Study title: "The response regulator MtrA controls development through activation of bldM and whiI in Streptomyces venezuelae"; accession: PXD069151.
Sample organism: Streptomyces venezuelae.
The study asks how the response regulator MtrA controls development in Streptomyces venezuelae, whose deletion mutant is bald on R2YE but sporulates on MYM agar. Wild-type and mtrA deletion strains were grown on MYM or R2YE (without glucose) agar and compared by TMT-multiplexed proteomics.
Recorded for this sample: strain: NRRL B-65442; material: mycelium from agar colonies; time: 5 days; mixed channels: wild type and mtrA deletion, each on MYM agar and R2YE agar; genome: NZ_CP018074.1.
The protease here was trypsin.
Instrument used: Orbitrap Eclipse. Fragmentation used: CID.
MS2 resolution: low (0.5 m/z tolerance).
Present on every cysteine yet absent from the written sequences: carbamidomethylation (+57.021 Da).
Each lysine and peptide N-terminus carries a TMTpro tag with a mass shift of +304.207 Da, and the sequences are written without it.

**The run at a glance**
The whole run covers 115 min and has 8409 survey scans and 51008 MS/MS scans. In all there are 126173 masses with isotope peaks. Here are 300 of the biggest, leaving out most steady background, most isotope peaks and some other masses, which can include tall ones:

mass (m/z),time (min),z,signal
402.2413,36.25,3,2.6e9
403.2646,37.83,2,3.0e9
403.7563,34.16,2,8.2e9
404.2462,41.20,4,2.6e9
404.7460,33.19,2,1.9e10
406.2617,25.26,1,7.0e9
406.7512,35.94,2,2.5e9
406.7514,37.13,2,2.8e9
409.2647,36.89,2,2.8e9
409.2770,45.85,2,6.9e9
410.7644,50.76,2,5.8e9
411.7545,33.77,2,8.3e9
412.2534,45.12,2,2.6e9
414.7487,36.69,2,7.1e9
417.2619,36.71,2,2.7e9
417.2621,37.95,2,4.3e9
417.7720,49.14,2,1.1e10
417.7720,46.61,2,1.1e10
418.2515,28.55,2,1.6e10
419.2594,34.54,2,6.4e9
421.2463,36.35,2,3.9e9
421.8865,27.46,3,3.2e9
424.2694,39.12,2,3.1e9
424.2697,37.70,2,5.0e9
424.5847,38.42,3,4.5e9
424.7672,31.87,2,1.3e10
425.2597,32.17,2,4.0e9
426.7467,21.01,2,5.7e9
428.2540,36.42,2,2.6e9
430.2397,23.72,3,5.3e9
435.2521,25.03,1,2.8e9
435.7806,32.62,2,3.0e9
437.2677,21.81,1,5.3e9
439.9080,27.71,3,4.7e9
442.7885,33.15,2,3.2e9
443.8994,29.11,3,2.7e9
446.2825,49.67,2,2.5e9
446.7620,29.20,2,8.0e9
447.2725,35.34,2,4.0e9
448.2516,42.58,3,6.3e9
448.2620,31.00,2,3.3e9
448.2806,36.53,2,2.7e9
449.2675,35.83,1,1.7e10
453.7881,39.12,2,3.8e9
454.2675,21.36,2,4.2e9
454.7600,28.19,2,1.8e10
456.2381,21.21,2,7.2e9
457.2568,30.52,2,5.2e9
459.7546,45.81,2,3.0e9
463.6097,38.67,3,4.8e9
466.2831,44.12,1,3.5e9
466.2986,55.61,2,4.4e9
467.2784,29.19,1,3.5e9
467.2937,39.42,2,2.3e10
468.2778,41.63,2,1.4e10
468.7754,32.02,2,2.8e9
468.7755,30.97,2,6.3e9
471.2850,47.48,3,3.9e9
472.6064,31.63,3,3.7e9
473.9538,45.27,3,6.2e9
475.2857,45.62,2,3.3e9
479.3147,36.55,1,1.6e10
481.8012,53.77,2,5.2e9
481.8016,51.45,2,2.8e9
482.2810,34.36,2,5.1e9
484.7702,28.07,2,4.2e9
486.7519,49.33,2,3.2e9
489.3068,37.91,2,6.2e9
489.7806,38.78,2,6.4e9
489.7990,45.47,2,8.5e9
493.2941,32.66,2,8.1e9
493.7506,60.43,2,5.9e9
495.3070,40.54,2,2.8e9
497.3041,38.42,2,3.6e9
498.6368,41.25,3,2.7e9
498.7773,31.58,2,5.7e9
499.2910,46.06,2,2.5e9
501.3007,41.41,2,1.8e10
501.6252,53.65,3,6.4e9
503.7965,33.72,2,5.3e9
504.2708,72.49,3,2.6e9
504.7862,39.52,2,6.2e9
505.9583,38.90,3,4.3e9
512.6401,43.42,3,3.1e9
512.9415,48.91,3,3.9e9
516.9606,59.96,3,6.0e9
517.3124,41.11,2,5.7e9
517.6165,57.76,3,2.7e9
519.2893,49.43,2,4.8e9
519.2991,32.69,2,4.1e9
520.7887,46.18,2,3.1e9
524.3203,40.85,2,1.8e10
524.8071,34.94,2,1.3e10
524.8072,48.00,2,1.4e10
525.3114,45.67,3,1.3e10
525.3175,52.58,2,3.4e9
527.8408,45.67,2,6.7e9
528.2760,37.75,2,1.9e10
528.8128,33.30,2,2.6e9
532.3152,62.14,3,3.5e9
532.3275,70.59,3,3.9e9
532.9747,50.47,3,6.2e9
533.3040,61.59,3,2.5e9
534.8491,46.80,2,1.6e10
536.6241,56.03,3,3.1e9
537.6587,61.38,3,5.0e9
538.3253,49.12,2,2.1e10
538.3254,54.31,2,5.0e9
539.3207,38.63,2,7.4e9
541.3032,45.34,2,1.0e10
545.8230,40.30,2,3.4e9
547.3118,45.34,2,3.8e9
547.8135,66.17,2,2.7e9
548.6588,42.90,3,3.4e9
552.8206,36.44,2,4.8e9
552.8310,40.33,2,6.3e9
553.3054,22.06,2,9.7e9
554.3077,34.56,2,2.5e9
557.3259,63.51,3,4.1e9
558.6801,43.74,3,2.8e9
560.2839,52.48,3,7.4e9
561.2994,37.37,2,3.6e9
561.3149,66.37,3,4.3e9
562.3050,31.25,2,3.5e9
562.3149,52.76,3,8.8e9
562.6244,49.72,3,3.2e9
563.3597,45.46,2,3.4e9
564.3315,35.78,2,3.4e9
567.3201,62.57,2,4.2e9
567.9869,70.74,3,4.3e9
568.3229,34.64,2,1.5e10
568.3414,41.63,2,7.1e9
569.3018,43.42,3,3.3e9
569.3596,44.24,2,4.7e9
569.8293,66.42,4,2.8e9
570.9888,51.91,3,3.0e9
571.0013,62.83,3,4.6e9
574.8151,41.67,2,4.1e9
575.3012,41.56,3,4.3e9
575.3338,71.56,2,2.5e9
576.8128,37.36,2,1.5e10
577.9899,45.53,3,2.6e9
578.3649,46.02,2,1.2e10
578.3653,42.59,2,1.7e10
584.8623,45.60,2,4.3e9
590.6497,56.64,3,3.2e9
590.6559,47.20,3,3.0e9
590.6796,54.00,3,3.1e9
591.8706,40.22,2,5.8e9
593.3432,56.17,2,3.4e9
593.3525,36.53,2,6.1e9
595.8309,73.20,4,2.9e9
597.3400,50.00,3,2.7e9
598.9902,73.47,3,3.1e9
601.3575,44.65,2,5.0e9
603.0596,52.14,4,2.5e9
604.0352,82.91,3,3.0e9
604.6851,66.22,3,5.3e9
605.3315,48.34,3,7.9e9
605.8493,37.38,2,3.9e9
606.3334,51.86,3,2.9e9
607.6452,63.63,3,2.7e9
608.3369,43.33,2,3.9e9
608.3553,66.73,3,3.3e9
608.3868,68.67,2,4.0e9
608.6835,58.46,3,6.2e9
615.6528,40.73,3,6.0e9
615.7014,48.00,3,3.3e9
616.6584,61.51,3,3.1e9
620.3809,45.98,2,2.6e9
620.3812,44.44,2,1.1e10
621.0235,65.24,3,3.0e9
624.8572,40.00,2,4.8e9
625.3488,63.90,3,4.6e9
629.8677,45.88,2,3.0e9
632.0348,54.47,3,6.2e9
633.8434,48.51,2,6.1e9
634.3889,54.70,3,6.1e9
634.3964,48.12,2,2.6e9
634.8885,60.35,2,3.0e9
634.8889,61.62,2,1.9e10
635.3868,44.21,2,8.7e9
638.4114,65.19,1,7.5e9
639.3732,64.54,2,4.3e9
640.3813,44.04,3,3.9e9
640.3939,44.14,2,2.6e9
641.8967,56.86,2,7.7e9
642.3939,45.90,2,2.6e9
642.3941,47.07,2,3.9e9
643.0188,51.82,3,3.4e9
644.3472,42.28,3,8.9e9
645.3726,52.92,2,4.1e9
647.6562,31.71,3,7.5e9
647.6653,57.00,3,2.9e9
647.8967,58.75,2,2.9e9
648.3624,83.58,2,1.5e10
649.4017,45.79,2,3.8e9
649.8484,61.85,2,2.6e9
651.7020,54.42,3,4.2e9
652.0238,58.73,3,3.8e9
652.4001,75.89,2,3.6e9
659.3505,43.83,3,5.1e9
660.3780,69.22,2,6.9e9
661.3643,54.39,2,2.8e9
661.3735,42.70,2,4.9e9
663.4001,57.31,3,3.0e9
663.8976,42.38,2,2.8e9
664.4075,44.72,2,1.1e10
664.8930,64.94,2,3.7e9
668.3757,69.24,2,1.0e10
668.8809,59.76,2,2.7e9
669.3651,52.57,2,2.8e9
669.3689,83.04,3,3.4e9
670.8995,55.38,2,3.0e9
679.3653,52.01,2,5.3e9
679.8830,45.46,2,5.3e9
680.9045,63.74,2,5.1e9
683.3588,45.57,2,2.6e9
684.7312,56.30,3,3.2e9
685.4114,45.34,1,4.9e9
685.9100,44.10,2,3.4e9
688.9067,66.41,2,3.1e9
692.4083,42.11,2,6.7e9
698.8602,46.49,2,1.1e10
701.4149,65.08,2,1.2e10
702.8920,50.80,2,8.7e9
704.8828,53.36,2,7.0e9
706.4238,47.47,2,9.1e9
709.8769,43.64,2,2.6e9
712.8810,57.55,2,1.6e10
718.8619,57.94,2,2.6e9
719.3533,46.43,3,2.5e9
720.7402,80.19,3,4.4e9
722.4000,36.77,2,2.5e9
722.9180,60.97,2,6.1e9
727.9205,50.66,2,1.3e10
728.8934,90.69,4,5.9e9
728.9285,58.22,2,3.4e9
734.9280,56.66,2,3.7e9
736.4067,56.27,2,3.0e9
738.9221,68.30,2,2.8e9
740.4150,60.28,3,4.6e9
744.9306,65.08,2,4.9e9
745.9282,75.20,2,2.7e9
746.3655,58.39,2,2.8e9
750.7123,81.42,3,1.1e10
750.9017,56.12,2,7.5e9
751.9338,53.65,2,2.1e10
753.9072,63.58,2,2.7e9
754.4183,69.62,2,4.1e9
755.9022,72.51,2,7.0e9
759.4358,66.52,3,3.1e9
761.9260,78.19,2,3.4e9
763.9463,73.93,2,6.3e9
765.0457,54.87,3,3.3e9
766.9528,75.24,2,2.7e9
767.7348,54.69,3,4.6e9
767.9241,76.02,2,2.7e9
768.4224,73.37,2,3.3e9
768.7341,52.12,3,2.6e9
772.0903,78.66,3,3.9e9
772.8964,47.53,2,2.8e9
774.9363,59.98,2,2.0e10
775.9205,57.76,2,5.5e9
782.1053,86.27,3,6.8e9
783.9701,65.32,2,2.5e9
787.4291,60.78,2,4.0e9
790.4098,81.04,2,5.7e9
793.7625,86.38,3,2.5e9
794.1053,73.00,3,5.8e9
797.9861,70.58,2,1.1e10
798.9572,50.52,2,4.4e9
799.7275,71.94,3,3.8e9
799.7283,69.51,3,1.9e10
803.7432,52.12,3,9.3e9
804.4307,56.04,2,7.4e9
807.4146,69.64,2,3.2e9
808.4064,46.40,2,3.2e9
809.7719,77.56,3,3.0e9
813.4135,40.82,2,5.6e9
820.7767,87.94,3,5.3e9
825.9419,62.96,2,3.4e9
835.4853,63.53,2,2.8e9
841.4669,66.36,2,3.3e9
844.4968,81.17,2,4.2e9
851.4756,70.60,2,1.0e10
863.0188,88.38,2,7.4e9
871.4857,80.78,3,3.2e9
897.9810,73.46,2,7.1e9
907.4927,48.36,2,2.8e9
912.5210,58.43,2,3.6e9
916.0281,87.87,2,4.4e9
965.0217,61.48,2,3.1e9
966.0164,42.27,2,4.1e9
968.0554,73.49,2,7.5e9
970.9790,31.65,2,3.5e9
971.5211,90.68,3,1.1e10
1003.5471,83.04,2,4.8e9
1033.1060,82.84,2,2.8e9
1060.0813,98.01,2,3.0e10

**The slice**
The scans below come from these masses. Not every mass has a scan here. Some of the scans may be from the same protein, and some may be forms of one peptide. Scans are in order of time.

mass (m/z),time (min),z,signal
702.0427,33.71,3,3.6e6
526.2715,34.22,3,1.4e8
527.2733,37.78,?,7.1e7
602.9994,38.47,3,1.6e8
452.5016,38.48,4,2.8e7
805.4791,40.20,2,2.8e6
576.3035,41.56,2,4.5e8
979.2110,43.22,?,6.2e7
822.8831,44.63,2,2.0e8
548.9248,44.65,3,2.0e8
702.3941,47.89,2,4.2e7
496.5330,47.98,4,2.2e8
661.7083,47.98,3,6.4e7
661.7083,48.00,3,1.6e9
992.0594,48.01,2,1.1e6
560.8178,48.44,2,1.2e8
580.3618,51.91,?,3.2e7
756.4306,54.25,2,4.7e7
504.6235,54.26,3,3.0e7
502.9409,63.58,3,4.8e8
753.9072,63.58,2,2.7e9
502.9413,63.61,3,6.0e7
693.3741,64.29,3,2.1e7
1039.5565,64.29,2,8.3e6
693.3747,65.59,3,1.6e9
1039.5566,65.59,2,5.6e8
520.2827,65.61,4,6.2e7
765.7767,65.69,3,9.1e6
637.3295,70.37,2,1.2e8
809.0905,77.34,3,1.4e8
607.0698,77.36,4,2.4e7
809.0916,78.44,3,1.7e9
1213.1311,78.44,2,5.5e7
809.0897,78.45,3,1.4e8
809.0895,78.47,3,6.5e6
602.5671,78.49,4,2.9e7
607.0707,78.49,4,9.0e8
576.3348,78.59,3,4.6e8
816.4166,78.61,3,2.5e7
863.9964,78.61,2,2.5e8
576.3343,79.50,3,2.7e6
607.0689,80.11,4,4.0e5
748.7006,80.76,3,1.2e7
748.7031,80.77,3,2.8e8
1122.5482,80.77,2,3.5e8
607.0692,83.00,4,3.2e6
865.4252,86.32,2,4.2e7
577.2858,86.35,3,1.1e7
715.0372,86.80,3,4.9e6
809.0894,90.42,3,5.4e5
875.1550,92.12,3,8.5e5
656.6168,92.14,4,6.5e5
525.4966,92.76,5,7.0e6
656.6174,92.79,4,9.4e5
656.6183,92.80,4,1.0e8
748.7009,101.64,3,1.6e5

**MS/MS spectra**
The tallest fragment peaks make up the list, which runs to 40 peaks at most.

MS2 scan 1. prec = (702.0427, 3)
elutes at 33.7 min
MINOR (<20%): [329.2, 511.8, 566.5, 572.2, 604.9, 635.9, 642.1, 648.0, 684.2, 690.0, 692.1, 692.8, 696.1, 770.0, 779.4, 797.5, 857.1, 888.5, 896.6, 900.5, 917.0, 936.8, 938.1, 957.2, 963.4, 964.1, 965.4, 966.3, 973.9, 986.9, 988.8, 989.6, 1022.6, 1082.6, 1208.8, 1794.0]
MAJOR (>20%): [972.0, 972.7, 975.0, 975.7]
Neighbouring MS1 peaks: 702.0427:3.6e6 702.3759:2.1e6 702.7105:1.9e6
Annotated peaks: y3 at 329.2, y7 at 1022.6, y7++ at 511.8, y9 at 1208.8, y9++ at 604.9, y13++ at 770.0, y15++ at 857.1, b3 at 566.5, b6 at 797.5, b7 at 896.6, b9 at 1082.6, b13++ at 888.5, precursor-H2O+++ at 696.1
Peptide call: SSSSGSVGESSSKGPR (prob. 0.90)

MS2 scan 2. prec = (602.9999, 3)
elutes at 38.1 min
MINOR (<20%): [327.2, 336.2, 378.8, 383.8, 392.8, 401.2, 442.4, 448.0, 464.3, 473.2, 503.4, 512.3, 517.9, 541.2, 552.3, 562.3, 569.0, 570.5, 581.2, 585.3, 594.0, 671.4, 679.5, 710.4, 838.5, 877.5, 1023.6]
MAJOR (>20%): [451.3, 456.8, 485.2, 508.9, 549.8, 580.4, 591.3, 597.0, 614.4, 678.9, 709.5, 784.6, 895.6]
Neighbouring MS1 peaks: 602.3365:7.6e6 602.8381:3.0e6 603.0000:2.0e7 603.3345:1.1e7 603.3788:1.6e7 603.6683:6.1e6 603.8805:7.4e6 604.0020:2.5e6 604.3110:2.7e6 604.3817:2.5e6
Annotated peaks: y1 at 451.3, y2 at 580.4, y3 at 709.5, y4 at 838.5, y5 at 895.6, y6 at 1023.6, y6++ at 512.3, y7++ at 569.0, b1 at 442.4, b2 at 570.5, b3 at 671.4, b3++ at 336.2, b4 at 784.6, b4++ at 392.8, b5++ at 456.8, b6++ at 485.2, b7++ at 549.8, b8++ at 614.4, b9++ at 678.9, y5-H2O at 877.5, y6-H2O++ at 503.4, b2-H2O at 552.3, b5-H2O++ at 448.0, precursor-H2O+++ at 597.0, y2 13C at 581.2, y3 13C at 710.4
Peptide call: HQTLQGEEEK (prob. 0.99)

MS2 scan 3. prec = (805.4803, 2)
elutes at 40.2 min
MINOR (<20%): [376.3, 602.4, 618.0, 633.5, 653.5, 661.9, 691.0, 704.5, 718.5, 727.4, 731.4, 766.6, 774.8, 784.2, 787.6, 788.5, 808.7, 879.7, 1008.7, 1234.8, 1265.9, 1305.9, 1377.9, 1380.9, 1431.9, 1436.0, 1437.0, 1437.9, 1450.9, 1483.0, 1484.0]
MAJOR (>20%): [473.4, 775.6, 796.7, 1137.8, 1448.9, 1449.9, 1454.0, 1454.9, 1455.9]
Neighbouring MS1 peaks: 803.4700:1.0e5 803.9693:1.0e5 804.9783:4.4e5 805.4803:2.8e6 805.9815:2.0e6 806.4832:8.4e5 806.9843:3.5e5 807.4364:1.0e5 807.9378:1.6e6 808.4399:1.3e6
Annotated peaks: y4 at 473.4, y5 at 602.4, y6 at 731.4, y8 at 1234.8, y8++ at 618.0, b1 at 376.3, b2 at 808.7, b3 at 879.7, b4 at 1008.7, b5 at 1137.8, b6 at 1265.9, b6++ at 633.5, b7++ at 661.9, b8 at 1436.0, b8++ at 718.5, b7-NH3 at 1305.9, precursor-H2O++ at 796.7, b8 13C at 1437.0
Peptide call: AKAEEQGLR (prob. 0.99)

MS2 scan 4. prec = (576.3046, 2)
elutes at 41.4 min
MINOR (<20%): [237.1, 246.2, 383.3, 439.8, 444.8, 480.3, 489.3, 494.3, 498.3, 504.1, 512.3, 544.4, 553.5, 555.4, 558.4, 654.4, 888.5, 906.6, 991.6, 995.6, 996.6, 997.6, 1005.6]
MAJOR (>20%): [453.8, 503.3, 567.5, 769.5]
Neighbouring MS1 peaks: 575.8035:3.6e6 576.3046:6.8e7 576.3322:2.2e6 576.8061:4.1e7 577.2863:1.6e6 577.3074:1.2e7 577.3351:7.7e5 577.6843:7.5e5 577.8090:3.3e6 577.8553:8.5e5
Annotated peaks: y2 at 246.2, y3 at 383.3, b2 at 555.4, b3 at 654.4, b4 at 769.5, b5 at 906.6, b5++ at 453.8, b6 at 1005.6, b6++ at 503.3, b5-H2O at 888.5, b5-H2O++ at 444.8, b6-H2O++ at 494.3, precursor-H2O++ at 567.5
Peptide call: SYVDHVQ (prob. 0.99)

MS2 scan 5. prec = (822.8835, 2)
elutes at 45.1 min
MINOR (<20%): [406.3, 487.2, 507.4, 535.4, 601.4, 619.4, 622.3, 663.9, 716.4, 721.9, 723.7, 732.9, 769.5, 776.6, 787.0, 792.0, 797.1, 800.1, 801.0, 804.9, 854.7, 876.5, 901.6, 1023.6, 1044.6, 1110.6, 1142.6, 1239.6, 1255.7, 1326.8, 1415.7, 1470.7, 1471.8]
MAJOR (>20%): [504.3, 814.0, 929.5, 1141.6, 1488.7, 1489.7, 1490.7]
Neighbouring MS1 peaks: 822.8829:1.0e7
Annotated peaks: y5 at 504.3, y6 at 619.4, y7 at 716.4, y8 at 876.5, y9 at 1023.6, y10 at 1110.6, y11 at 1239.6, b1 at 406.3, b2 at 535.4, b3 at 622.3, b4 at 769.5, b5 at 929.5, b7 at 1141.6, b8 at 1255.7, b9 at 1326.8, b11 at 1470.7, y5-NH3 at 487.2, y6-H2O at 601.4, a2 at 507.4, a5 at 901.6, precursor-H2O++ at 814.0, b7 13C at 1142.6, b11 13C at 1471.8
Peptide call: TESFCPN(deam)NASGR (prob. 0.99)

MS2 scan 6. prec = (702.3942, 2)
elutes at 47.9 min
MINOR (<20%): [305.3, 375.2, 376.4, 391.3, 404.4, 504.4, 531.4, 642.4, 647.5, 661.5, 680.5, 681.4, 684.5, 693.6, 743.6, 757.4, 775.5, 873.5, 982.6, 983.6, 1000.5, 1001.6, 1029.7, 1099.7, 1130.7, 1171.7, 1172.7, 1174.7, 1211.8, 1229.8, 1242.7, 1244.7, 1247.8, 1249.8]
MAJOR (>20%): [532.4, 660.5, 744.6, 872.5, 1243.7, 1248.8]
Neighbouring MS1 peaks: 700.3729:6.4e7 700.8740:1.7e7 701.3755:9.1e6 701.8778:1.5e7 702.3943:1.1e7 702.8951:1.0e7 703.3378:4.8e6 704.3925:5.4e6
Annotated peaks: y3 at 375.2, y5 at 531.4, y6 at 660.5, y7 at 775.5, y8 at 872.5, y9 at 1000.5, b1 at 404.4, b2 at 532.4, b4 at 744.6, b7 at 1029.7, b8 at 1130.7, b9 at 1229.8, y6-H2O at 642.4, y7-H2O at 757.4, y9-H2O at 982.6, y9-NH3 at 983.6, b9-H2O at 1211.8, a1 at 376.4, a2 at 504.4, precursor-H2O++ at 693.6, y6 13C at 661.5, y9 13C at 1001.6
Peptide call: VQPDEGVTVR (prob. 0.99)

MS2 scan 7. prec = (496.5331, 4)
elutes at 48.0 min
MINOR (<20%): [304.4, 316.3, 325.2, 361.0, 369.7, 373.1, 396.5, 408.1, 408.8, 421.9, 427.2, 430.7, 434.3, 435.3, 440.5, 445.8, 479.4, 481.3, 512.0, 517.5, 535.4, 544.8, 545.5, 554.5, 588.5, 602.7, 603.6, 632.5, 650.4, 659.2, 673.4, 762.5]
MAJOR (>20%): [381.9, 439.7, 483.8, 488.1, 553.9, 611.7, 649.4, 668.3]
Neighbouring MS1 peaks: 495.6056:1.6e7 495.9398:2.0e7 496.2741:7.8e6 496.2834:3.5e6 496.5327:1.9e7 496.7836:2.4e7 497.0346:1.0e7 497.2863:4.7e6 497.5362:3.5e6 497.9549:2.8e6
Annotated peaks: y2++ at 304.4, y4++ at 396.5, y8++ at 611.7, y8+++ at 408.1, y9++ at 668.3, y9+++ at 445.8, y10+++ at 483.8, b1 at 434.3, b2 at 535.4, b3 at 649.4, b4++ at 381.9, b1 13C at 435.3, b3 13C at 650.4
Peptide call: ETNLDNNSALRK (prob. 0.99)

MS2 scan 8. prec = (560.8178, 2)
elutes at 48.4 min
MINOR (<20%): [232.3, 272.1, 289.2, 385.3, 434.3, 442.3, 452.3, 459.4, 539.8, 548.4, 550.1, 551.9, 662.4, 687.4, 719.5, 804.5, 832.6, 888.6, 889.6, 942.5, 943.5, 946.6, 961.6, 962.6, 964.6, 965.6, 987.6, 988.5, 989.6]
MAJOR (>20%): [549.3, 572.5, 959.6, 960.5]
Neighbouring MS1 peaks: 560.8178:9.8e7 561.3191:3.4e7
Annotated peaks: y2 at 232.3, y3 at 289.2, y5 at 459.4, y6 at 572.5, y7 at 687.4, b1 at 434.3, b2 at 549.3, b3 at 662.4, b4 at 719.5, b5 at 832.6, b6 at 889.6, b7 at 946.6, y3-NH3 at 272.1, y5-NH3 at 442.3, precursor-H2O++ at 551.9
Peptide call: EDIGIGGR (prob. 0.99)

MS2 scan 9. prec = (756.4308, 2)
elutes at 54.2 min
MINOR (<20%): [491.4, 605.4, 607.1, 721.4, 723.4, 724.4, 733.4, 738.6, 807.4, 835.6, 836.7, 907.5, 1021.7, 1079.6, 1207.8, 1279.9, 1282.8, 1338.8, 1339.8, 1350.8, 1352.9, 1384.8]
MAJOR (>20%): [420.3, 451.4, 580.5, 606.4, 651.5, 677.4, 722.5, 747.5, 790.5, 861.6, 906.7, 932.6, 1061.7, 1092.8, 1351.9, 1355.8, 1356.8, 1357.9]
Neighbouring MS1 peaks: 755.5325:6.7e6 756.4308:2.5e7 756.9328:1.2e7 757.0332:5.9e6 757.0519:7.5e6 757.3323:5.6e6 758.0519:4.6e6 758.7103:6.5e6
Annotated peaks: y1 at 451.4, y2 at 580.5, y3 at 651.5, y4 at 722.5, y5 at 835.6, y6 at 906.7, y7 at 1021.7, y8 at 1092.8, b1 at 420.3, b2 at 491.4, b3 at 606.4, b4 at 677.4, b5 at 790.5, b6 at 861.6, b7 at 932.6, b8 at 1061.7, precursor-H2O++ at 747.5, y4 13C at 723.4, y5 13C at 836.7, y6 13C at 907.5
Peptide call: DADALAAEK (prob. 0.99)

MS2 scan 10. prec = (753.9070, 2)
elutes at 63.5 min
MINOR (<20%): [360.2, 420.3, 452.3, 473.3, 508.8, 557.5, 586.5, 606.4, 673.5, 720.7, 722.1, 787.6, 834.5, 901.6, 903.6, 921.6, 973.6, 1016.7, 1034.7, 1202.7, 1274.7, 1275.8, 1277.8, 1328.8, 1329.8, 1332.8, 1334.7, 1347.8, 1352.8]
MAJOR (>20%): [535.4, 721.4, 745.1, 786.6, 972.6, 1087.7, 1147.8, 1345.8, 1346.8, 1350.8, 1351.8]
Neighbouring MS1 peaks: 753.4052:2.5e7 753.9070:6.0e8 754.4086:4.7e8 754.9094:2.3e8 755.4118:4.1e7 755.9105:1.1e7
Annotated peaks: y3 at 360.2, y4 at 473.3, y5 at 586.5, y6 at 673.5, y7 at 786.6, y8 at 901.6, y9 at 972.6, y10 at 1087.7, b1 at 420.3, b2 at 535.4, b3 at 606.4, b4 at 721.4, b5 at 834.5, b6 at 921.6, b7 at 1034.7, b8 at 1147.8, b9 at 1275.8, b10 at 1332.8, b6-H2O at 903.6, b7-H2O at 1016.7, precursor-H2O++ at 745.1, y7 13C at 787.6, y9 13C at 973.6
Peptide call: DDADLSIIQGR (prob. 0.99)

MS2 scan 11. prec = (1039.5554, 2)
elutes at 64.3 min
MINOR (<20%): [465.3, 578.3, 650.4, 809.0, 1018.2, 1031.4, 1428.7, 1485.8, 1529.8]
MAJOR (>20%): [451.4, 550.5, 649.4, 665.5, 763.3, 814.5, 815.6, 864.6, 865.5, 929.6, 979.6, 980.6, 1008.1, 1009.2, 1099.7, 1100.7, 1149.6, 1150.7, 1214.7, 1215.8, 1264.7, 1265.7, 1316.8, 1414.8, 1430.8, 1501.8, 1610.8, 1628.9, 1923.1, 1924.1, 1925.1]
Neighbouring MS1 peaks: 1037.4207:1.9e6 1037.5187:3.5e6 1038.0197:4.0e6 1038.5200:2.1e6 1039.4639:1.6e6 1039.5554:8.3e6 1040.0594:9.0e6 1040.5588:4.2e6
Annotated peaks: y1 at 451.4, y4 at 814.5, y5 at 929.6, y7 at 1099.7, y8 at 1214.7, b1 at 465.3, b2 at 578.3, b3 at 649.4, b4 at 763.3, b5 at 864.6, b6 at 979.6, b8 at 1149.6, b9 at 1264.7, b12-NH3 at 1610.8, y2 or a2 at 550.5
Peptide call: CLANTDAVDYTVK (prob. 0.99)

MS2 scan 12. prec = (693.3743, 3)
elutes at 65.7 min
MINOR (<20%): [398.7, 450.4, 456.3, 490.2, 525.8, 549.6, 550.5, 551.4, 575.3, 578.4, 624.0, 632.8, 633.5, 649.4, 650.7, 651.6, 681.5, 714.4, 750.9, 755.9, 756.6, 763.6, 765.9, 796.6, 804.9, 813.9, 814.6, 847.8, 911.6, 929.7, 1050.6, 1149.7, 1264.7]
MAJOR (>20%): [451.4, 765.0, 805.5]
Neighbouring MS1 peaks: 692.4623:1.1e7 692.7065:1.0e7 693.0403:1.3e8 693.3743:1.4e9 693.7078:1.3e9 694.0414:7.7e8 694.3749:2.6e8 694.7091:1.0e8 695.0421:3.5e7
The same neutral mass as scan 11, at another charge. The peaks in common include that scan's b2, b8, b9, y1, y4 and y5.
Annotated peaks: y1 at 451.4, y2 at 550.5, y3 at 651.6, y4 at 814.6, y5 at 929.7, b2 at 578.4, b6++ at 490.2, b7 at 1050.6, b7++ at 525.8, b8 at 1149.7, b8++ at 575.3, b9 at 1264.7, b9++ at 632.8, b10++ at 714.4, b11++ at 765.0, y5-H2O at 911.6, b9-H2O++ at 624.0, b11-H2O++ at 755.9, b12-H2O++ at 805.5, y2 13C at 551.4
Peptide call: CLANTDAVDYTVK (prob. 0.99)

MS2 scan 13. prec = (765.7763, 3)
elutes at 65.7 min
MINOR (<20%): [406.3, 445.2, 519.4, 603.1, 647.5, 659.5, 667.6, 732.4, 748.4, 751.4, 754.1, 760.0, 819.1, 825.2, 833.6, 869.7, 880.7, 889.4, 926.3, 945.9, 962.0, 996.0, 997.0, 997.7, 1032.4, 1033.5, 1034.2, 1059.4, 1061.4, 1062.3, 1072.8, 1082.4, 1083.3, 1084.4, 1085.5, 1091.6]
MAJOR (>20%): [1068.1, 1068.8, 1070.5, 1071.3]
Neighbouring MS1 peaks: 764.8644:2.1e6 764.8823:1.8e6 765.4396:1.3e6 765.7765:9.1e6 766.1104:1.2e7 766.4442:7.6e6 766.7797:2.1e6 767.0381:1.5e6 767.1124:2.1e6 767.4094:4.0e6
Annotated peaks: y4 at 445.2, y6 at 659.5, y8++ at 603.1, y9++ at 667.6, y10++ at 732.4, y12++ at 825.2, y14++ at 945.9, b1 at 406.3, b2 at 519.4, b3 at 647.5, b5 at 833.6, b7 at 1091.6, b9++ at 819.1, b10++ at 869.7, b11++ at 926.3, b12++ at 962.0, b13++ at 997.0, b14++ at 1061.4, precursor-H2O+++ at 760.0
Peptide call: TLQGEEEKLTLAAQR (prob. 0.99)

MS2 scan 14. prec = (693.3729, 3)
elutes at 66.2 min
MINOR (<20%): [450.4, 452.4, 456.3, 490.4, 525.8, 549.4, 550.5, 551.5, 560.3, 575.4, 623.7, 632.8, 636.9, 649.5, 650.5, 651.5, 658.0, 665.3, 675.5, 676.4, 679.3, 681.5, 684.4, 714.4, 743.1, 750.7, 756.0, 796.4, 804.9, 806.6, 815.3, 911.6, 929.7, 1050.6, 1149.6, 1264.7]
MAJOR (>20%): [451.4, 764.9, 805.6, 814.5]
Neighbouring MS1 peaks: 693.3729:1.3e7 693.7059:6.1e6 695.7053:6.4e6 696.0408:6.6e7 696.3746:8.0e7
Same neutral mass as scan 11, at another charge, but 2 min later. Shared peaks include scan 11's b3, b8, b9, y1 and y5.
Annotated peaks: y1 at 451.4, y3 at 651.5, y5 at 929.7, b3 at 649.5, b7 at 1050.6, b7++ at 525.8, b8 at 1149.6, b8++ at 575.4, b9 at 1264.7, b9++ at 632.8, b10++ at 714.4, b11++ at 764.9, b11-H2O++ at 756.0, b12-H2O++ at 805.6, y2 or y7++ at 550.5, y4 or b12++ at 814.5, y1 13C at 452.4, b3 13C at 650.5
Peptide call: CLANTDAVDYTVK (prob. 0.99)

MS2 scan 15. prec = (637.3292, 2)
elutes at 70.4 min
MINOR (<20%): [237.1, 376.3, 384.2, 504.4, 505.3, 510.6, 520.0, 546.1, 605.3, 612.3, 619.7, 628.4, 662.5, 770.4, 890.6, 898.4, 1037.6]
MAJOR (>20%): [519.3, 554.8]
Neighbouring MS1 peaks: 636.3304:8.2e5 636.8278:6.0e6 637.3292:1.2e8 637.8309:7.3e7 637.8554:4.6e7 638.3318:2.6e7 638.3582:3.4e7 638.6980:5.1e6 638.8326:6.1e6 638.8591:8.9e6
Annotated peaks: y2 at 237.1, y3 at 384.2, y6 at 612.3, y8 at 770.4, y9 at 898.4, b1 at 376.3, b2 at 504.4, b4 at 662.5, b7 at 890.6, b8 at 1037.6, precursor-H2O++ at 628.4
Peptide call: AQGTGGNFAF (prob. 0.99)

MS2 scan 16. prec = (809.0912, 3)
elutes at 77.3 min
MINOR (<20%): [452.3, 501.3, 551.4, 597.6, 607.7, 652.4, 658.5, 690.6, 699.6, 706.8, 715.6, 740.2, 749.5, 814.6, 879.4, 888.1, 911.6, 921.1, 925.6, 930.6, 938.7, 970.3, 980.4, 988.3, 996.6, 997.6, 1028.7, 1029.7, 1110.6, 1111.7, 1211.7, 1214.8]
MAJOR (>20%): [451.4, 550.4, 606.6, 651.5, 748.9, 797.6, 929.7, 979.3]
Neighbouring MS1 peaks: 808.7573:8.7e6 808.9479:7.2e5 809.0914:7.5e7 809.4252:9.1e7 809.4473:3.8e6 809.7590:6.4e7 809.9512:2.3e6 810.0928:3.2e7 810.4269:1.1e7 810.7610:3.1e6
Relative to scan 12, the neutral mass is about 347.15 Da heavier. The peaks in common include that scan's y1, y2, y3, y4 and y5. Moved by the same mass, divided by the ion's charge: scan 12's b2 to 925.6 (b5 here), b7++ to 699.6 (b10++ here), b8++ to 748.9 (b11++ here), b10++ to 888.1 (b13++ here), b11++ to 938.7 (b14++ here).
Annotated peaks: y1 at 451.4, y2 at 550.4, y3 at 651.5, y4 at 814.6, y5 at 929.7, y6 at 1028.7, y8 at 1214.8, y9++ at 658.5, y10++ at 715.6, b5 at 925.6, b7 at 1110.6, b8 at 1211.7, b8++ at 606.6, b10++ at 699.6, b11++ at 748.9, b13++ at 888.1, b14++ at 938.7, y5-H2O at 911.6, b8-H2O++ at 597.6, b10-H2O++ at 690.6, b11-H2O++ at 740.2, b15-H2O++ at 979.3, b12-H2O++ or y4-NH3 at 797.6, b15++ or y15-NH3++ at 988.3, b6 or y15++ at 996.6, y1 13C at 452.3, y2 13C at 551.4, y5 13C at 930.6, y6 13C at 1029.7, b7 13C at 1111.7
Peptide call: EAFCLANTDAVDYTVK (prob. 0.99)

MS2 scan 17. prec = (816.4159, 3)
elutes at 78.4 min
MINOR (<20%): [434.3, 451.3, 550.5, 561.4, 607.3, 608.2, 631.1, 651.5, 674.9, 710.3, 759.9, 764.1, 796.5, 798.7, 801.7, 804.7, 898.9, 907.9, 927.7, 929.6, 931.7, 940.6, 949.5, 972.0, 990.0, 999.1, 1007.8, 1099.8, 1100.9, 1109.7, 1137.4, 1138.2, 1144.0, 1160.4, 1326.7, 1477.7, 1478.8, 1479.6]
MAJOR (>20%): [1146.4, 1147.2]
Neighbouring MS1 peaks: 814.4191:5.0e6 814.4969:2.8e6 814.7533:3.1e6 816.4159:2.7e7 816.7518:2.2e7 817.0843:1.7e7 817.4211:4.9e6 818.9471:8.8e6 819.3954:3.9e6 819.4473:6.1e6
Annotated peaks: y1 at 451.3, y2 at 550.5, y3 at 651.5, y5 at 929.6, y7 at 1099.8, y14++ at 972.0, y15++ at 1007.8, b9++ at 674.9, b11++ at 759.9, b14++ at 949.5, y4-H2O at 796.5, b14-H2O++ at 940.6, b15-H2O++ at 990.0, y7 13C at 1100.9
Peptide call: EAFCLANTDAVDYTVK plus a sodium ion in place of a proton (+21.982 Da), site not determined (prob. 0.40); else other (prob. 0.60)

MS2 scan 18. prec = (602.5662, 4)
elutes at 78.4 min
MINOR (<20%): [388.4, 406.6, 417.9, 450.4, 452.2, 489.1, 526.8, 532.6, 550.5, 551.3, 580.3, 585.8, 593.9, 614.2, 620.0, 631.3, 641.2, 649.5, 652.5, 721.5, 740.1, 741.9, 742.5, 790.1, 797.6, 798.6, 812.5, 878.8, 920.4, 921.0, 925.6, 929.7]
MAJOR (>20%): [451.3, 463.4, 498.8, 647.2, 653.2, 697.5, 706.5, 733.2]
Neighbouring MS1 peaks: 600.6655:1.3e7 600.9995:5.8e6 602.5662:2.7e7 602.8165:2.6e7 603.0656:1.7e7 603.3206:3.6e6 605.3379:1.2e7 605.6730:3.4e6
Annotated peaks: y1 at 451.3, y2 at 550.5, y9++ at 649.5, y10++ at 706.5, y11++ at 741.9, b3 at 652.5, b4 at 812.5, b5 at 925.6, b11++ at 740.1, y10-H2O++ at 697.5, b12++ or y4-NH3 at 797.6, y13++ or b13++ at 878.8, b14++ or y5 at 929.7, y1 13C at 452.2, y2 13C at 551.3
Peptide call: EAFCLANTD(-h2o)AVDYTVK (prob. 0.15); else EAFCLANT(-h2o)DAVDYTVK (prob. 0.15); else EAFCLANTDAVD(-h2o)YTVK (prob. 0.05); else other (prob. 0.65)

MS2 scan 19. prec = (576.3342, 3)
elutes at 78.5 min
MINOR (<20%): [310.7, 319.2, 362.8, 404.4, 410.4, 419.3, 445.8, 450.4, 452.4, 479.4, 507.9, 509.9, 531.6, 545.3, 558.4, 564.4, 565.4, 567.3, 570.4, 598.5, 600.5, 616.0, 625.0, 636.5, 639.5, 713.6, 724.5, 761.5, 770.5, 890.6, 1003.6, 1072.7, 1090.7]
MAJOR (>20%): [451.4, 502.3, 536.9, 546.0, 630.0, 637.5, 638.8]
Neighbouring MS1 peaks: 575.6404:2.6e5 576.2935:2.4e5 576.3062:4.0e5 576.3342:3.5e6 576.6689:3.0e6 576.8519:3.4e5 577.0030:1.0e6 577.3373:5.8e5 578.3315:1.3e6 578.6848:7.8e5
Annotated peaks: y1 at 451.4, y2 at 637.5, y3 at 724.5, y3++ at 362.8, y4++ at 419.3, b1 at 404.4, b4 at 761.5, b5 at 890.6, b5++ at 445.8, b6 at 1003.6, b6++ at 502.3, b7 at 1090.7, b7++ at 546.0, b8++ at 638.8, y4-H2O++ at 410.4, b7-H2O at 1072.7, b7-H2O++ at 536.9, b8-H2O++ at 630.0, y1 13C at 452.4
Peptide call: VEEVELSWK (prob. 0.99)

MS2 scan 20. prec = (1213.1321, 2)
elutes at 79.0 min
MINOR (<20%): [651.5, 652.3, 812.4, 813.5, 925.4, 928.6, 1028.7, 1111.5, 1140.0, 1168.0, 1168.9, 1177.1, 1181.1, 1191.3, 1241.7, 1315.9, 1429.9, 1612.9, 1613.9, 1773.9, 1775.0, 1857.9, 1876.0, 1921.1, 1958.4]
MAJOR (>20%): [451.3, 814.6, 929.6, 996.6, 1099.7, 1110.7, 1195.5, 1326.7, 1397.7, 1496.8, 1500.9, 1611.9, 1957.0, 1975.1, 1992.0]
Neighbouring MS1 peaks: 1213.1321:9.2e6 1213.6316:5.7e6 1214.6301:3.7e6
The same neutral mass as scan 16, at another charge, but 2 min later. Recurring here: that scan's b5, b7, y1, y3, y4, y5 and y6.
Annotated peaks: y1 at 451.3, y3 at 651.5, y4 at 814.6, y5 at 929.6, y6 at 1028.7, y7 at 1099.7, y9 at 1315.9, y10 at 1429.9, y11 at 1500.9, y13 at 1773.9, y14 at 1921.1, y15 at 1992.0, b4 at 812.4, b5 at 925.4, b6 at 996.6, b7 at 1110.7, b9 at 1326.7, b10 at 1397.7, b11 at 1496.8, b12 at 1611.9, b14 at 1876.0, b15 at 1975.1, b14-H2O at 1857.9, b15-H2O at 1957.0, b12 13C at 1612.9, y13 13C at 1775.0
Peptide call: EAFCLANTDAVDYTVK (prob. 0.99)

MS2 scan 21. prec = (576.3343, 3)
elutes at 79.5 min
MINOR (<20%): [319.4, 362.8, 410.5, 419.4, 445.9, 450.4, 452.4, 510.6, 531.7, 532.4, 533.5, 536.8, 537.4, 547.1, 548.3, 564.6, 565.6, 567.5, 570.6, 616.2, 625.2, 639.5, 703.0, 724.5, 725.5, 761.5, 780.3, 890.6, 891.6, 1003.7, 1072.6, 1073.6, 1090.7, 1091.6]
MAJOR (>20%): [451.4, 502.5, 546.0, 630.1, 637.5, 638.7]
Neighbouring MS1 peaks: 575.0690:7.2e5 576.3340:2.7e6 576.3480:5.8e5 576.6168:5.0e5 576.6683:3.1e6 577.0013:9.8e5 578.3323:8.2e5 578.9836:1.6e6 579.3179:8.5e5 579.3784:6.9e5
Same precursor as scan 19. Shared peaks include that scan's b6++, b7, b7++, y1, y2, y3, y3++ and y4++.
Annotated peaks: y1 at 451.4, y2 at 637.5, y2++ at 319.4, y3 at 724.5, y3++ at 362.8, y4++ at 419.4, b4 at 761.5, b5 at 890.6, b5++ at 445.9, b6 at 1003.7, b6++ at 502.5, b7 at 1090.7, b7++ at 546.0, y4-H2O++ at 410.5, b7-H2O at 1072.6, b7-H2O++ at 536.8, b8-H2O++ at 630.1, precursor-H2O+++ at 570.6, y1 13C at 452.4, y3 13C at 725.5, b5 13C at 891.6, b7-H2O 13C at 1073.6, b7 13C at 1091.6
Peptide call: VEEVELSWK (prob. 0.99)

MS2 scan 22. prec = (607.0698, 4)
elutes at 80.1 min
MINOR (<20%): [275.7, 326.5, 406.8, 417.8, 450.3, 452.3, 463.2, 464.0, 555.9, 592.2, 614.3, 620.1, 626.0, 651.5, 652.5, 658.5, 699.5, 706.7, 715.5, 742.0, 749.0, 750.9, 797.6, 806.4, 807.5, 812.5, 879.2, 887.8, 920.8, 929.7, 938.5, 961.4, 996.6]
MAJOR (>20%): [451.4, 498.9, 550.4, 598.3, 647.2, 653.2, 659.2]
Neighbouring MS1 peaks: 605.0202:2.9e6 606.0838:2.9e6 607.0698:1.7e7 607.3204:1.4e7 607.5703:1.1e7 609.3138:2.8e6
The same neutral mass as scan 20, at another charge. The peaks in common include scan 20's b4, y1 and y3.
Annotated peaks: y1 at 451.4, y2 at 550.4, y3 at 651.5, y3++ at 326.5, y9++ at 658.5, y10++ at 715.5, y11++ at 750.9, b3 at 652.5, b4 at 812.5, b4++ at 406.8, b6++ at 498.9, b10++ at 699.5, b11++ at 749.0, b12++ at 806.4, b14++ at 938.5, y11-H2O++ at 742.0, y5 or b14-H2O++ at 929.7, y1 13C at 452.3
Peptide call: EAFCLANTDAVDYTVK (prob. 0.99)

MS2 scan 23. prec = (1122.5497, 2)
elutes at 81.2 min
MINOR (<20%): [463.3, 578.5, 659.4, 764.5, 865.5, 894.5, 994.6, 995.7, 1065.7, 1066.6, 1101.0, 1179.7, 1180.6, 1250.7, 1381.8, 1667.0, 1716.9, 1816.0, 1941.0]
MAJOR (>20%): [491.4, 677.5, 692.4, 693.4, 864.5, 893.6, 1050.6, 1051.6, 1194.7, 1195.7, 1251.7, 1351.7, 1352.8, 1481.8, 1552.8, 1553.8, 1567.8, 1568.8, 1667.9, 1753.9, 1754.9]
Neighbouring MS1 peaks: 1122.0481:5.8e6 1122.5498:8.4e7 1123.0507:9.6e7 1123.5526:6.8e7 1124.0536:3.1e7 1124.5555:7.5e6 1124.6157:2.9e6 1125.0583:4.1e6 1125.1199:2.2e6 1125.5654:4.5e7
Annotated peaks: y6 at 692.4, y8 at 864.5, y9 at 1050.6, y10 at 1179.7, y11 at 1250.7, y12 at 1351.7, y14 at 1567.8, y15 at 1667.0, y16 at 1753.9, b1 at 491.4, b2 at 578.5, b3 at 677.5, b4 at 764.5, b5 at 893.6, b6 at 994.6, b7 at 1065.7, b8 at 1194.7, b11 at 1552.8, b3-H2O at 659.4, a1 at 463.3, a9 at 1352.8, y6 13C at 693.4, b5 13C at 894.5, b7 13C at 1066.6, b8 13C at 1195.7
Peptide call: WSVSETAEWGDYVTGPR (prob. 0.99)

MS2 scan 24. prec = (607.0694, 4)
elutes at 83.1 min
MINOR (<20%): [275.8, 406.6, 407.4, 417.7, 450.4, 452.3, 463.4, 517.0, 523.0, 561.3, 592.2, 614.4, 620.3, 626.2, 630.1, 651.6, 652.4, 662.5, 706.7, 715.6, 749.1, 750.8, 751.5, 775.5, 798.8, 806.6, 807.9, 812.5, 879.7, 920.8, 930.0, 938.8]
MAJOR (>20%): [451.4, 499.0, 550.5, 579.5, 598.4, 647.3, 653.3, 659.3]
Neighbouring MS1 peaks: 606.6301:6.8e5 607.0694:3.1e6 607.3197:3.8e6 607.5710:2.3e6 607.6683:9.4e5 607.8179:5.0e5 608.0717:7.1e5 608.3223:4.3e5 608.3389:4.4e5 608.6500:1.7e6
The same neutral mass as scan 20, in a different charge state, but 4 min later. The peaks in common include that scan's b4, y1 and y3.
Annotated peaks: y1 at 451.4, y2 at 550.5, y2++ at 275.8, y3 at 651.6, y10++ at 715.6, b4 at 812.5, b5++ at 463.4, b6++ at 499.0, b11++ at 749.1, b12++ at 806.6, b14++ at 938.8, y1 13C at 452.3
Peptide call: EAFCLANTDAVDYTVK (prob. 0.99)

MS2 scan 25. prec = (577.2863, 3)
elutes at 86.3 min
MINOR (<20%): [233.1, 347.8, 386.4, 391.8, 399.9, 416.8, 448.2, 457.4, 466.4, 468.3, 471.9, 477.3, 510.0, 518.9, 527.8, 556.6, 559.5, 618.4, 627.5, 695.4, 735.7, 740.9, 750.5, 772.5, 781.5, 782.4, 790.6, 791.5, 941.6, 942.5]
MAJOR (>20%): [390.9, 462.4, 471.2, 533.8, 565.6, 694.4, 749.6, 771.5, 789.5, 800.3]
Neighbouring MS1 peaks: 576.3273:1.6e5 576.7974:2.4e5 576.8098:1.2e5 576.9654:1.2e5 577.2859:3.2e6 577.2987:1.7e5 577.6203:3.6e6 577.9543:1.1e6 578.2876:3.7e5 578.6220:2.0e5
Annotated peaks: y2 at 233.1, y4 at 477.3, y7 at 789.5, b1 at 468.3, b3 at 694.4, b3++ at 347.8, b4 at 781.5, b5 at 941.6, b5++ at 471.2, b8++ at 627.5, b10++ at 749.6, b11++ at 800.3, b8-H2O++ at 618.4, b3 13C at 695.4, b4 13C at 782.4, y7 13C at 790.6, b5 13C at 942.5
Peptide call: YPESCPTNPFTL (prob. 0.99)

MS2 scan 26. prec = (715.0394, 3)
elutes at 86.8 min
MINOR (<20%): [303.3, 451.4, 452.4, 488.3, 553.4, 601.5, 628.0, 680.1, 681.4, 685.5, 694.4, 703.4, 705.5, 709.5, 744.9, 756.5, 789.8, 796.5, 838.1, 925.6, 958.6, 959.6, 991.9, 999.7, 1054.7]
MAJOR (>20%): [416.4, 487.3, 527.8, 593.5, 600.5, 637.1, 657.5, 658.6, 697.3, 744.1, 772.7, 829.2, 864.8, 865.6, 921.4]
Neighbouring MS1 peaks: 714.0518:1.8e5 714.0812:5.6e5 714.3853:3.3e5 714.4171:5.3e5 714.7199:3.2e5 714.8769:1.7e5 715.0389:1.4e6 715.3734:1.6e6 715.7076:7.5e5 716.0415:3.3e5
Annotated peaks: y2 at 303.3, y3 at 416.4, y4 at 487.3, y5 at 600.5, y6 at 657.5, y7 at 756.5, y9 at 958.6, b4 at 709.5, b5 at 796.5, b6 at 925.6, b7 at 1054.7, b7++ at 527.8, b8++ at 593.5, b9++ at 637.1, b10++ at 694.4, b11++ at 744.1, b12++ at 772.7, b13++ at 829.2, b14++ at 864.8, b15++ at 921.4, b9-H2O++ at 628.0, b10-H2O++ at 685.5, y4 13C at 488.3, y5 13C at 601.5, y6 13C at 658.6, y9 13C at 959.6
Peptide call: FSGISEEMSDVGLAIQR (prob. 0.99)

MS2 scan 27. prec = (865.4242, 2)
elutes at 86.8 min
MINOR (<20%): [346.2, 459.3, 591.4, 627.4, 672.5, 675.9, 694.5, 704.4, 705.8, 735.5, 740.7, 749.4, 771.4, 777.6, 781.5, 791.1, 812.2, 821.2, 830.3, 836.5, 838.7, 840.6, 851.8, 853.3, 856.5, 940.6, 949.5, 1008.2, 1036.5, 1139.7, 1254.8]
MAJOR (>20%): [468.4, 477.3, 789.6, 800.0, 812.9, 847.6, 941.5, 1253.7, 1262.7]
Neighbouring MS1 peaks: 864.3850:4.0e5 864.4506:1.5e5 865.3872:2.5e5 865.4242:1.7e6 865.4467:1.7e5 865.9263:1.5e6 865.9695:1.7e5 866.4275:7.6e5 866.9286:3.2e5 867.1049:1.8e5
Same neutral mass as scan 25, at another charge. Recurring here: that scan's b1, b3, b4, b5, y4 and y7.
Annotated peaks: y4 at 477.3, y5 at 591.4, y7 at 789.6, y8 at 949.5, y9 at 1036.5, y11 at 1262.7, b1 at 468.4, b3 at 694.5, b4 at 781.5, b5 at 941.5, b7 at 1139.7, b8 at 1253.7, y4-H2O at 459.3, y7-H2O at 771.4, precursor-H2O++ at 856.5, b8 13C at 1254.8
Peptide call: YPESCPTNPFTL (prob. 0.99)

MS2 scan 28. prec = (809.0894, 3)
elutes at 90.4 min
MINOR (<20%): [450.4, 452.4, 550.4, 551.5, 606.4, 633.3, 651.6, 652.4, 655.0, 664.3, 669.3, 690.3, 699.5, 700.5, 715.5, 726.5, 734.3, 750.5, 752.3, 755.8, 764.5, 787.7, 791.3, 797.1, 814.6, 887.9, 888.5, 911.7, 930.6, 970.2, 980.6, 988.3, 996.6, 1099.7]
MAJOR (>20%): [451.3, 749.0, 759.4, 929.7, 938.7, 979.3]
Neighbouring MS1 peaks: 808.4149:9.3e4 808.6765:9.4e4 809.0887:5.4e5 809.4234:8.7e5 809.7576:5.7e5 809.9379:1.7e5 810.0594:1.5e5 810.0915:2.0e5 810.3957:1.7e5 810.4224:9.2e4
The same neutral mass as scan 24, at another charge, but 7 min later. Shared peaks include that scan's b11++, b14++, y1, y2, y3 and y10++.
Annotated peaks: y1 at 451.3, y2 at 550.4, y3 at 651.6, y4 at 814.6, y7 at 1099.7, y10++ at 715.5, b8++ at 606.4, b10++ at 699.5, b11++ at 749.0, b14++ at 938.7, b15-H2O++ at 979.3, y5 or b14-H2O++ at 929.7, y1 13C at 452.4, y2 13C at 551.5
Peptide call: EAFCLANTDAVDYTVK (prob. 0.99)

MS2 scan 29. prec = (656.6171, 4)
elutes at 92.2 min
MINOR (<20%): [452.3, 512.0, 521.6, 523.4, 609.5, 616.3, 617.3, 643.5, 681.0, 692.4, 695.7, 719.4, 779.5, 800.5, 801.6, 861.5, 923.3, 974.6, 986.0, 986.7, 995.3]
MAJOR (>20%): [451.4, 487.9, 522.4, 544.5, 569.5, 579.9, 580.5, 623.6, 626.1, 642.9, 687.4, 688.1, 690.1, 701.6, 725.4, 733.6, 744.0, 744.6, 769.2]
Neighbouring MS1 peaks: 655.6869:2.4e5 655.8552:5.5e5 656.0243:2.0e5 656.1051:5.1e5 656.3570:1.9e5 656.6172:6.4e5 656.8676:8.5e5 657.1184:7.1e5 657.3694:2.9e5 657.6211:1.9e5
Annotated peaks: y1 at 451.4, y2 at 522.4, y4 at 692.4, y5 at 779.5, y7++ at 512.0, y8++ at 569.5, y9++ at 626.1, y11++ at 690.1, y12++ at 733.6, y13++ at 769.2, b6 at 861.5, b7 at 974.6, b7++ at 487.9, b10++ at 623.6, b12++ at 687.4, b13++ at 744.0, b14++ at 801.6, b16++ at 923.3, y11-H2O++ at 681.0, b11-H2O++ at 642.9, b18-H2O++ at 986.0, b18++ or y17-H2O++ at 995.3, y1 13C at 452.3, y2 13C at 523.4
Peptide call: AGAIDELLASGALDDQSGLAK (prob. 0.99)

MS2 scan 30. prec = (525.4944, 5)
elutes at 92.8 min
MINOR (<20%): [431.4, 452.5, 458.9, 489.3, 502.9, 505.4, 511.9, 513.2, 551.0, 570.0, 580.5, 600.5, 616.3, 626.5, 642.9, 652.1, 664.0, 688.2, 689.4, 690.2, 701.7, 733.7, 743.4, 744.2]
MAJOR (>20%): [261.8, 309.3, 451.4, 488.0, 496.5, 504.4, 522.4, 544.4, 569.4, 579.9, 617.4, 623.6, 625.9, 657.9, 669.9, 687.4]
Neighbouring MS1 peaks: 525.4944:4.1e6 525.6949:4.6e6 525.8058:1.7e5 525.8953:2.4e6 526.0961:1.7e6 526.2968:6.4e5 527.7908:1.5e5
The same neutral mass as scan 29, at another charge. The peaks in common include that scan's b10++, b12++, b13++, y1, y2, y8++, y11++ and y12++.
Annotated peaks: y1 at 451.4, y2 at 522.4, y8++ at 569.4, y11++ at 690.2, y12++ at 733.7, b3 at 504.4, b4 at 617.4, b7++ at 488.0, b8++ at 544.4, b10++ at 623.6, b11++ at 652.1, b12++ at 687.4, b13++ at 744.2, y1 13C at 452.5
Peptide call: AGAIDELLASGALDDQSGLAK (prob. 0.90)

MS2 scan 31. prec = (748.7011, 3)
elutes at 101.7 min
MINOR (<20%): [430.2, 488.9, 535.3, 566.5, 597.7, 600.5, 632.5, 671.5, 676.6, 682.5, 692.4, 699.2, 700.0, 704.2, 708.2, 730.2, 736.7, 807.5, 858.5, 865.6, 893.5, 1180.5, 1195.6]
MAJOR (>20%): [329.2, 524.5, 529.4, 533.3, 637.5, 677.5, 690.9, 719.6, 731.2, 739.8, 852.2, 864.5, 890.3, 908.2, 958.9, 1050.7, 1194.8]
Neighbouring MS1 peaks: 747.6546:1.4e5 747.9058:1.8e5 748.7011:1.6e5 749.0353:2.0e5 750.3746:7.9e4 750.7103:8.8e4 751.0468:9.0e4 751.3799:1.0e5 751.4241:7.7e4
Same neutral mass as scan 23, in a different charge state, but 20 min later. Recurring here: that scan's b3, b5, b8, y6, y8 and y9.
Annotated peaks: y3 at 329.2, y4 at 430.2, y5 at 529.4, y6 at 692.4, y7 at 807.5, y8 at 864.5, y9 at 1050.7, y12++ at 676.6, b3 at 677.5, b5 at 893.5, b8 at 1194.8, b8++ at 597.7, b9++ at 690.9, b10++ at 719.6, b12++ at 858.5, b13++ at 908.2, b14++ at 958.9, y8 13C at 865.6, b8 13C at 1195.6
Peptide call: WSVSETAEWGDYVTGPR (prob. 0.99)

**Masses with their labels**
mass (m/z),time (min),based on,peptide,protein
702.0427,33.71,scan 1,SSSSGSVGESSSKGPR,"KRT10 of Homo sapiens (or a close relative), a contaminant"
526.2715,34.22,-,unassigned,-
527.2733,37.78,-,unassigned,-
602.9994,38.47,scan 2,HQTLQGEEEK,Phage shock protein A (A0A5P2AYM6)
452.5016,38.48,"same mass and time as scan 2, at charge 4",HQTLQGEEEK,Phage shock protein A (A0A5P2AYM6)
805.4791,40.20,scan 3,AKAEEQGLR,ilvC
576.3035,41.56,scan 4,SYVDHVQ,zwf
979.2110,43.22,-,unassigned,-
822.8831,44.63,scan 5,TESFCPN(deam)NASGR,Protein-lysine 6-oxidase (A0A5P2B4V0)
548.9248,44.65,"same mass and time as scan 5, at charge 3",TESFCPN(deam)NASGR,Protein-lysine 6-oxidase (A0A5P2B4V0)
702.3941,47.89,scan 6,VQPDEGVTVR,a variant or close relative of zwf
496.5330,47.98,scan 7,ETNLDNNSALRK,Protein-lysine 6-oxidase (A0A5P2B4V0)
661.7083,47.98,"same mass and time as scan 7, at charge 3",ETNLDNNSALRK,Protein-lysine 6-oxidase (A0A5P2B4V0)
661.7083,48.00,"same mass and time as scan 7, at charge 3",ETNLDNNSALRK,Protein-lysine 6-oxidase (A0A5P2B4V0)
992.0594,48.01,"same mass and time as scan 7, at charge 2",ETNLDNNSALRK,Protein-lysine 6-oxidase (A0A5P2B4V0)
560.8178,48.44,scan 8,EDIGIGGR,zwf
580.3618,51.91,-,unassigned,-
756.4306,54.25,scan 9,DADALAAEK,zwf
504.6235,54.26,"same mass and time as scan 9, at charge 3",DADALAAEK,zwf
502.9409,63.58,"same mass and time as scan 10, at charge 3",DDADLSIIQGR,ilvC
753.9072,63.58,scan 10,DDADLSIIQGR,ilvC
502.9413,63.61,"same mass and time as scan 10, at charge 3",DDADLSIIQGR,ilvC
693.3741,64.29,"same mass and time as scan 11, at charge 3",CLANTDAVDYTVK,Protein-lysine 6-oxidase (A0A5P2B4V0)
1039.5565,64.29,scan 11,CLANTDAVDYTVK,Protein-lysine 6-oxidase (A0A5P2B4V0)
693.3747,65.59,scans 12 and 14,CLANTDAVDYTVK,Protein-lysine 6-oxidase (A0A5P2B4V0)
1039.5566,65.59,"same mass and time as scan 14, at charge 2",CLANTDAVDYTVK,Protein-lysine 6-oxidase (A0A5P2B4V0)
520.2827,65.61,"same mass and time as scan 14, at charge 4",CLANTDAVDYTVK,Protein-lysine 6-oxidase (A0A5P2B4V0)
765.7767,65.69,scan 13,TLQGEEEKLTLAAQR,Phage shock protein A (A0A5P2AYM6)
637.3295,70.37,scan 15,AQGTGGNFAF,zwf
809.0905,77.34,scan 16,EAFCLANTDAVDYTVK,Protein-lysine 6-oxidase (A0A5P2B4V0)
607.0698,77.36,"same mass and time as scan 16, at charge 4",EAFCLANTDAVDYTVK,Protein-lysine 6-oxidase (A0A5P2B4V0)
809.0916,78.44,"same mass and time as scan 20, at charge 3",EAFCLANTDAVDYTVK,Protein-lysine 6-oxidase (A0A5P2B4V0)
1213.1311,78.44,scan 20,EAFCLANTDAVDYTVK,Protein-lysine 6-oxidase (A0A5P2B4V0)
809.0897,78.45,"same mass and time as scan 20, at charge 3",EAFCLANTDAVDYTVK,Protein-lysine 6-oxidase (A0A5P2B4V0)
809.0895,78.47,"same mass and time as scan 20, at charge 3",EAFCLANTDAVDYTVK,Protein-lysine 6-oxidase (A0A5P2B4V0)
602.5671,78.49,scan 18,EAFCLANTD(-h2o)AVDYTVK (only a guess),"Protein-lysine 6-oxidase (A0A5P2B4V0), if the peptide is right"
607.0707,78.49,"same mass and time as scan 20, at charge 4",EAFCLANTDAVDYTVK,Protein-lysine 6-oxidase (A0A5P2B4V0)
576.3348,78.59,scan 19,VEEVELSWK,zwf
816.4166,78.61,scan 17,"EAFCLANTDAVDYTVK, carrying a sodium ion in place of a proton (+21.982 Da) at an undetermined site (only a guess)","Protein-lysine 6-oxidase (A0A5P2B4V0), if the peptide is right"
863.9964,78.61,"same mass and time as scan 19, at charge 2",VEEVELSWK,zwf
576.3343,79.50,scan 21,VEEVELSWK,zwf
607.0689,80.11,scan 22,EAFCLANTDAVDYTVK,Protein-lysine 6-oxidase (A0A5P2B4V0)
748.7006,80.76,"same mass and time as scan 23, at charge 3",WSVSETAEWGDYVTGPR,ilvC
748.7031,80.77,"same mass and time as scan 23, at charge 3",WSVSETAEWGDYVTGPR,ilvC
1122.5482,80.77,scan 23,WSVSETAEWGDYVTGPR,ilvC
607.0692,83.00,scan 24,EAFCLANTDAVDYTVK,Protein-lysine 6-oxidase (A0A5P2B4V0)
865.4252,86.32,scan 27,YPESCPTNPFTL,Protein-lysine 6-oxidase (A0A5P2B4V0)
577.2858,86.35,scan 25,YPESCPTNPFTL,Protein-lysine 6-oxidase (A0A5P2B4V0)
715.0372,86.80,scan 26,FSGISEEMSDVGLAIQR,Phage shock protein A (A0A5P2AYM6)
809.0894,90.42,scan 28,EAFCLANTDAVDYTVK,Protein-lysine 6-oxidase (A0A5P2B4V0)
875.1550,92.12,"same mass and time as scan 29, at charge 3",AGAIDELLASGALDDQSGLAK,Phage shock protein A (A0A5P2AYM6)
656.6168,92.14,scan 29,AGAIDELLASGALDDQSGLAK,Phage shock protein A (A0A5P2AYM6)
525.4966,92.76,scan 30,AGAIDELLASGALDDQSGLAK,Phage shock protein A (A0A5P2AYM6)
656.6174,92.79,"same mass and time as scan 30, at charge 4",AGAIDELLASGALDDQSGLAK,Phage shock protein A (A0A5P2AYM6)
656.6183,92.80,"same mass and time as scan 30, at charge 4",AGAIDELLASGALDDQSGLAK,Phage shock protein A (A0A5P2AYM6)
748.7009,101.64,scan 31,WSVSETAEWGDYVTGPR,ilvC

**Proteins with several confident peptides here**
- Scans 2, 13, 26, 29 and 30: 4 peptides of Phage shock protein A (DEJ46_29020, A0A5P2AYM6). These scans cover residues 109-125, 157-173 and 185-205 of its 266 residues.
- Scans 3, 10, 23 and 31: 3 peptides of Ketol-acid reductoisomerase (NADP(+)) (ilvC, A0A5P2AN02). These scans cover residues 8-18, 55-63 and 249-265 of its 333 residues.
- Scans 4, 6, 8, 9, 15, 19 and 21: 6 peptides of Glucose-6-phosphate 1-dehydrogenase (zwf, A0A5P2AXC4) or of its close relatives.
- Scans 5, 7, 11, 12, 14, 16, 20, 22, 24, 25, 27 and 28: 5 peptides of Protein-lysine 6-oxidase (DEJ46_37965, A0A5P2B4V0). These scans cover residues 141-152, 163-174, 467-482 and 550-561 of its 584 residues. Scans 17 and 18 may belong here too.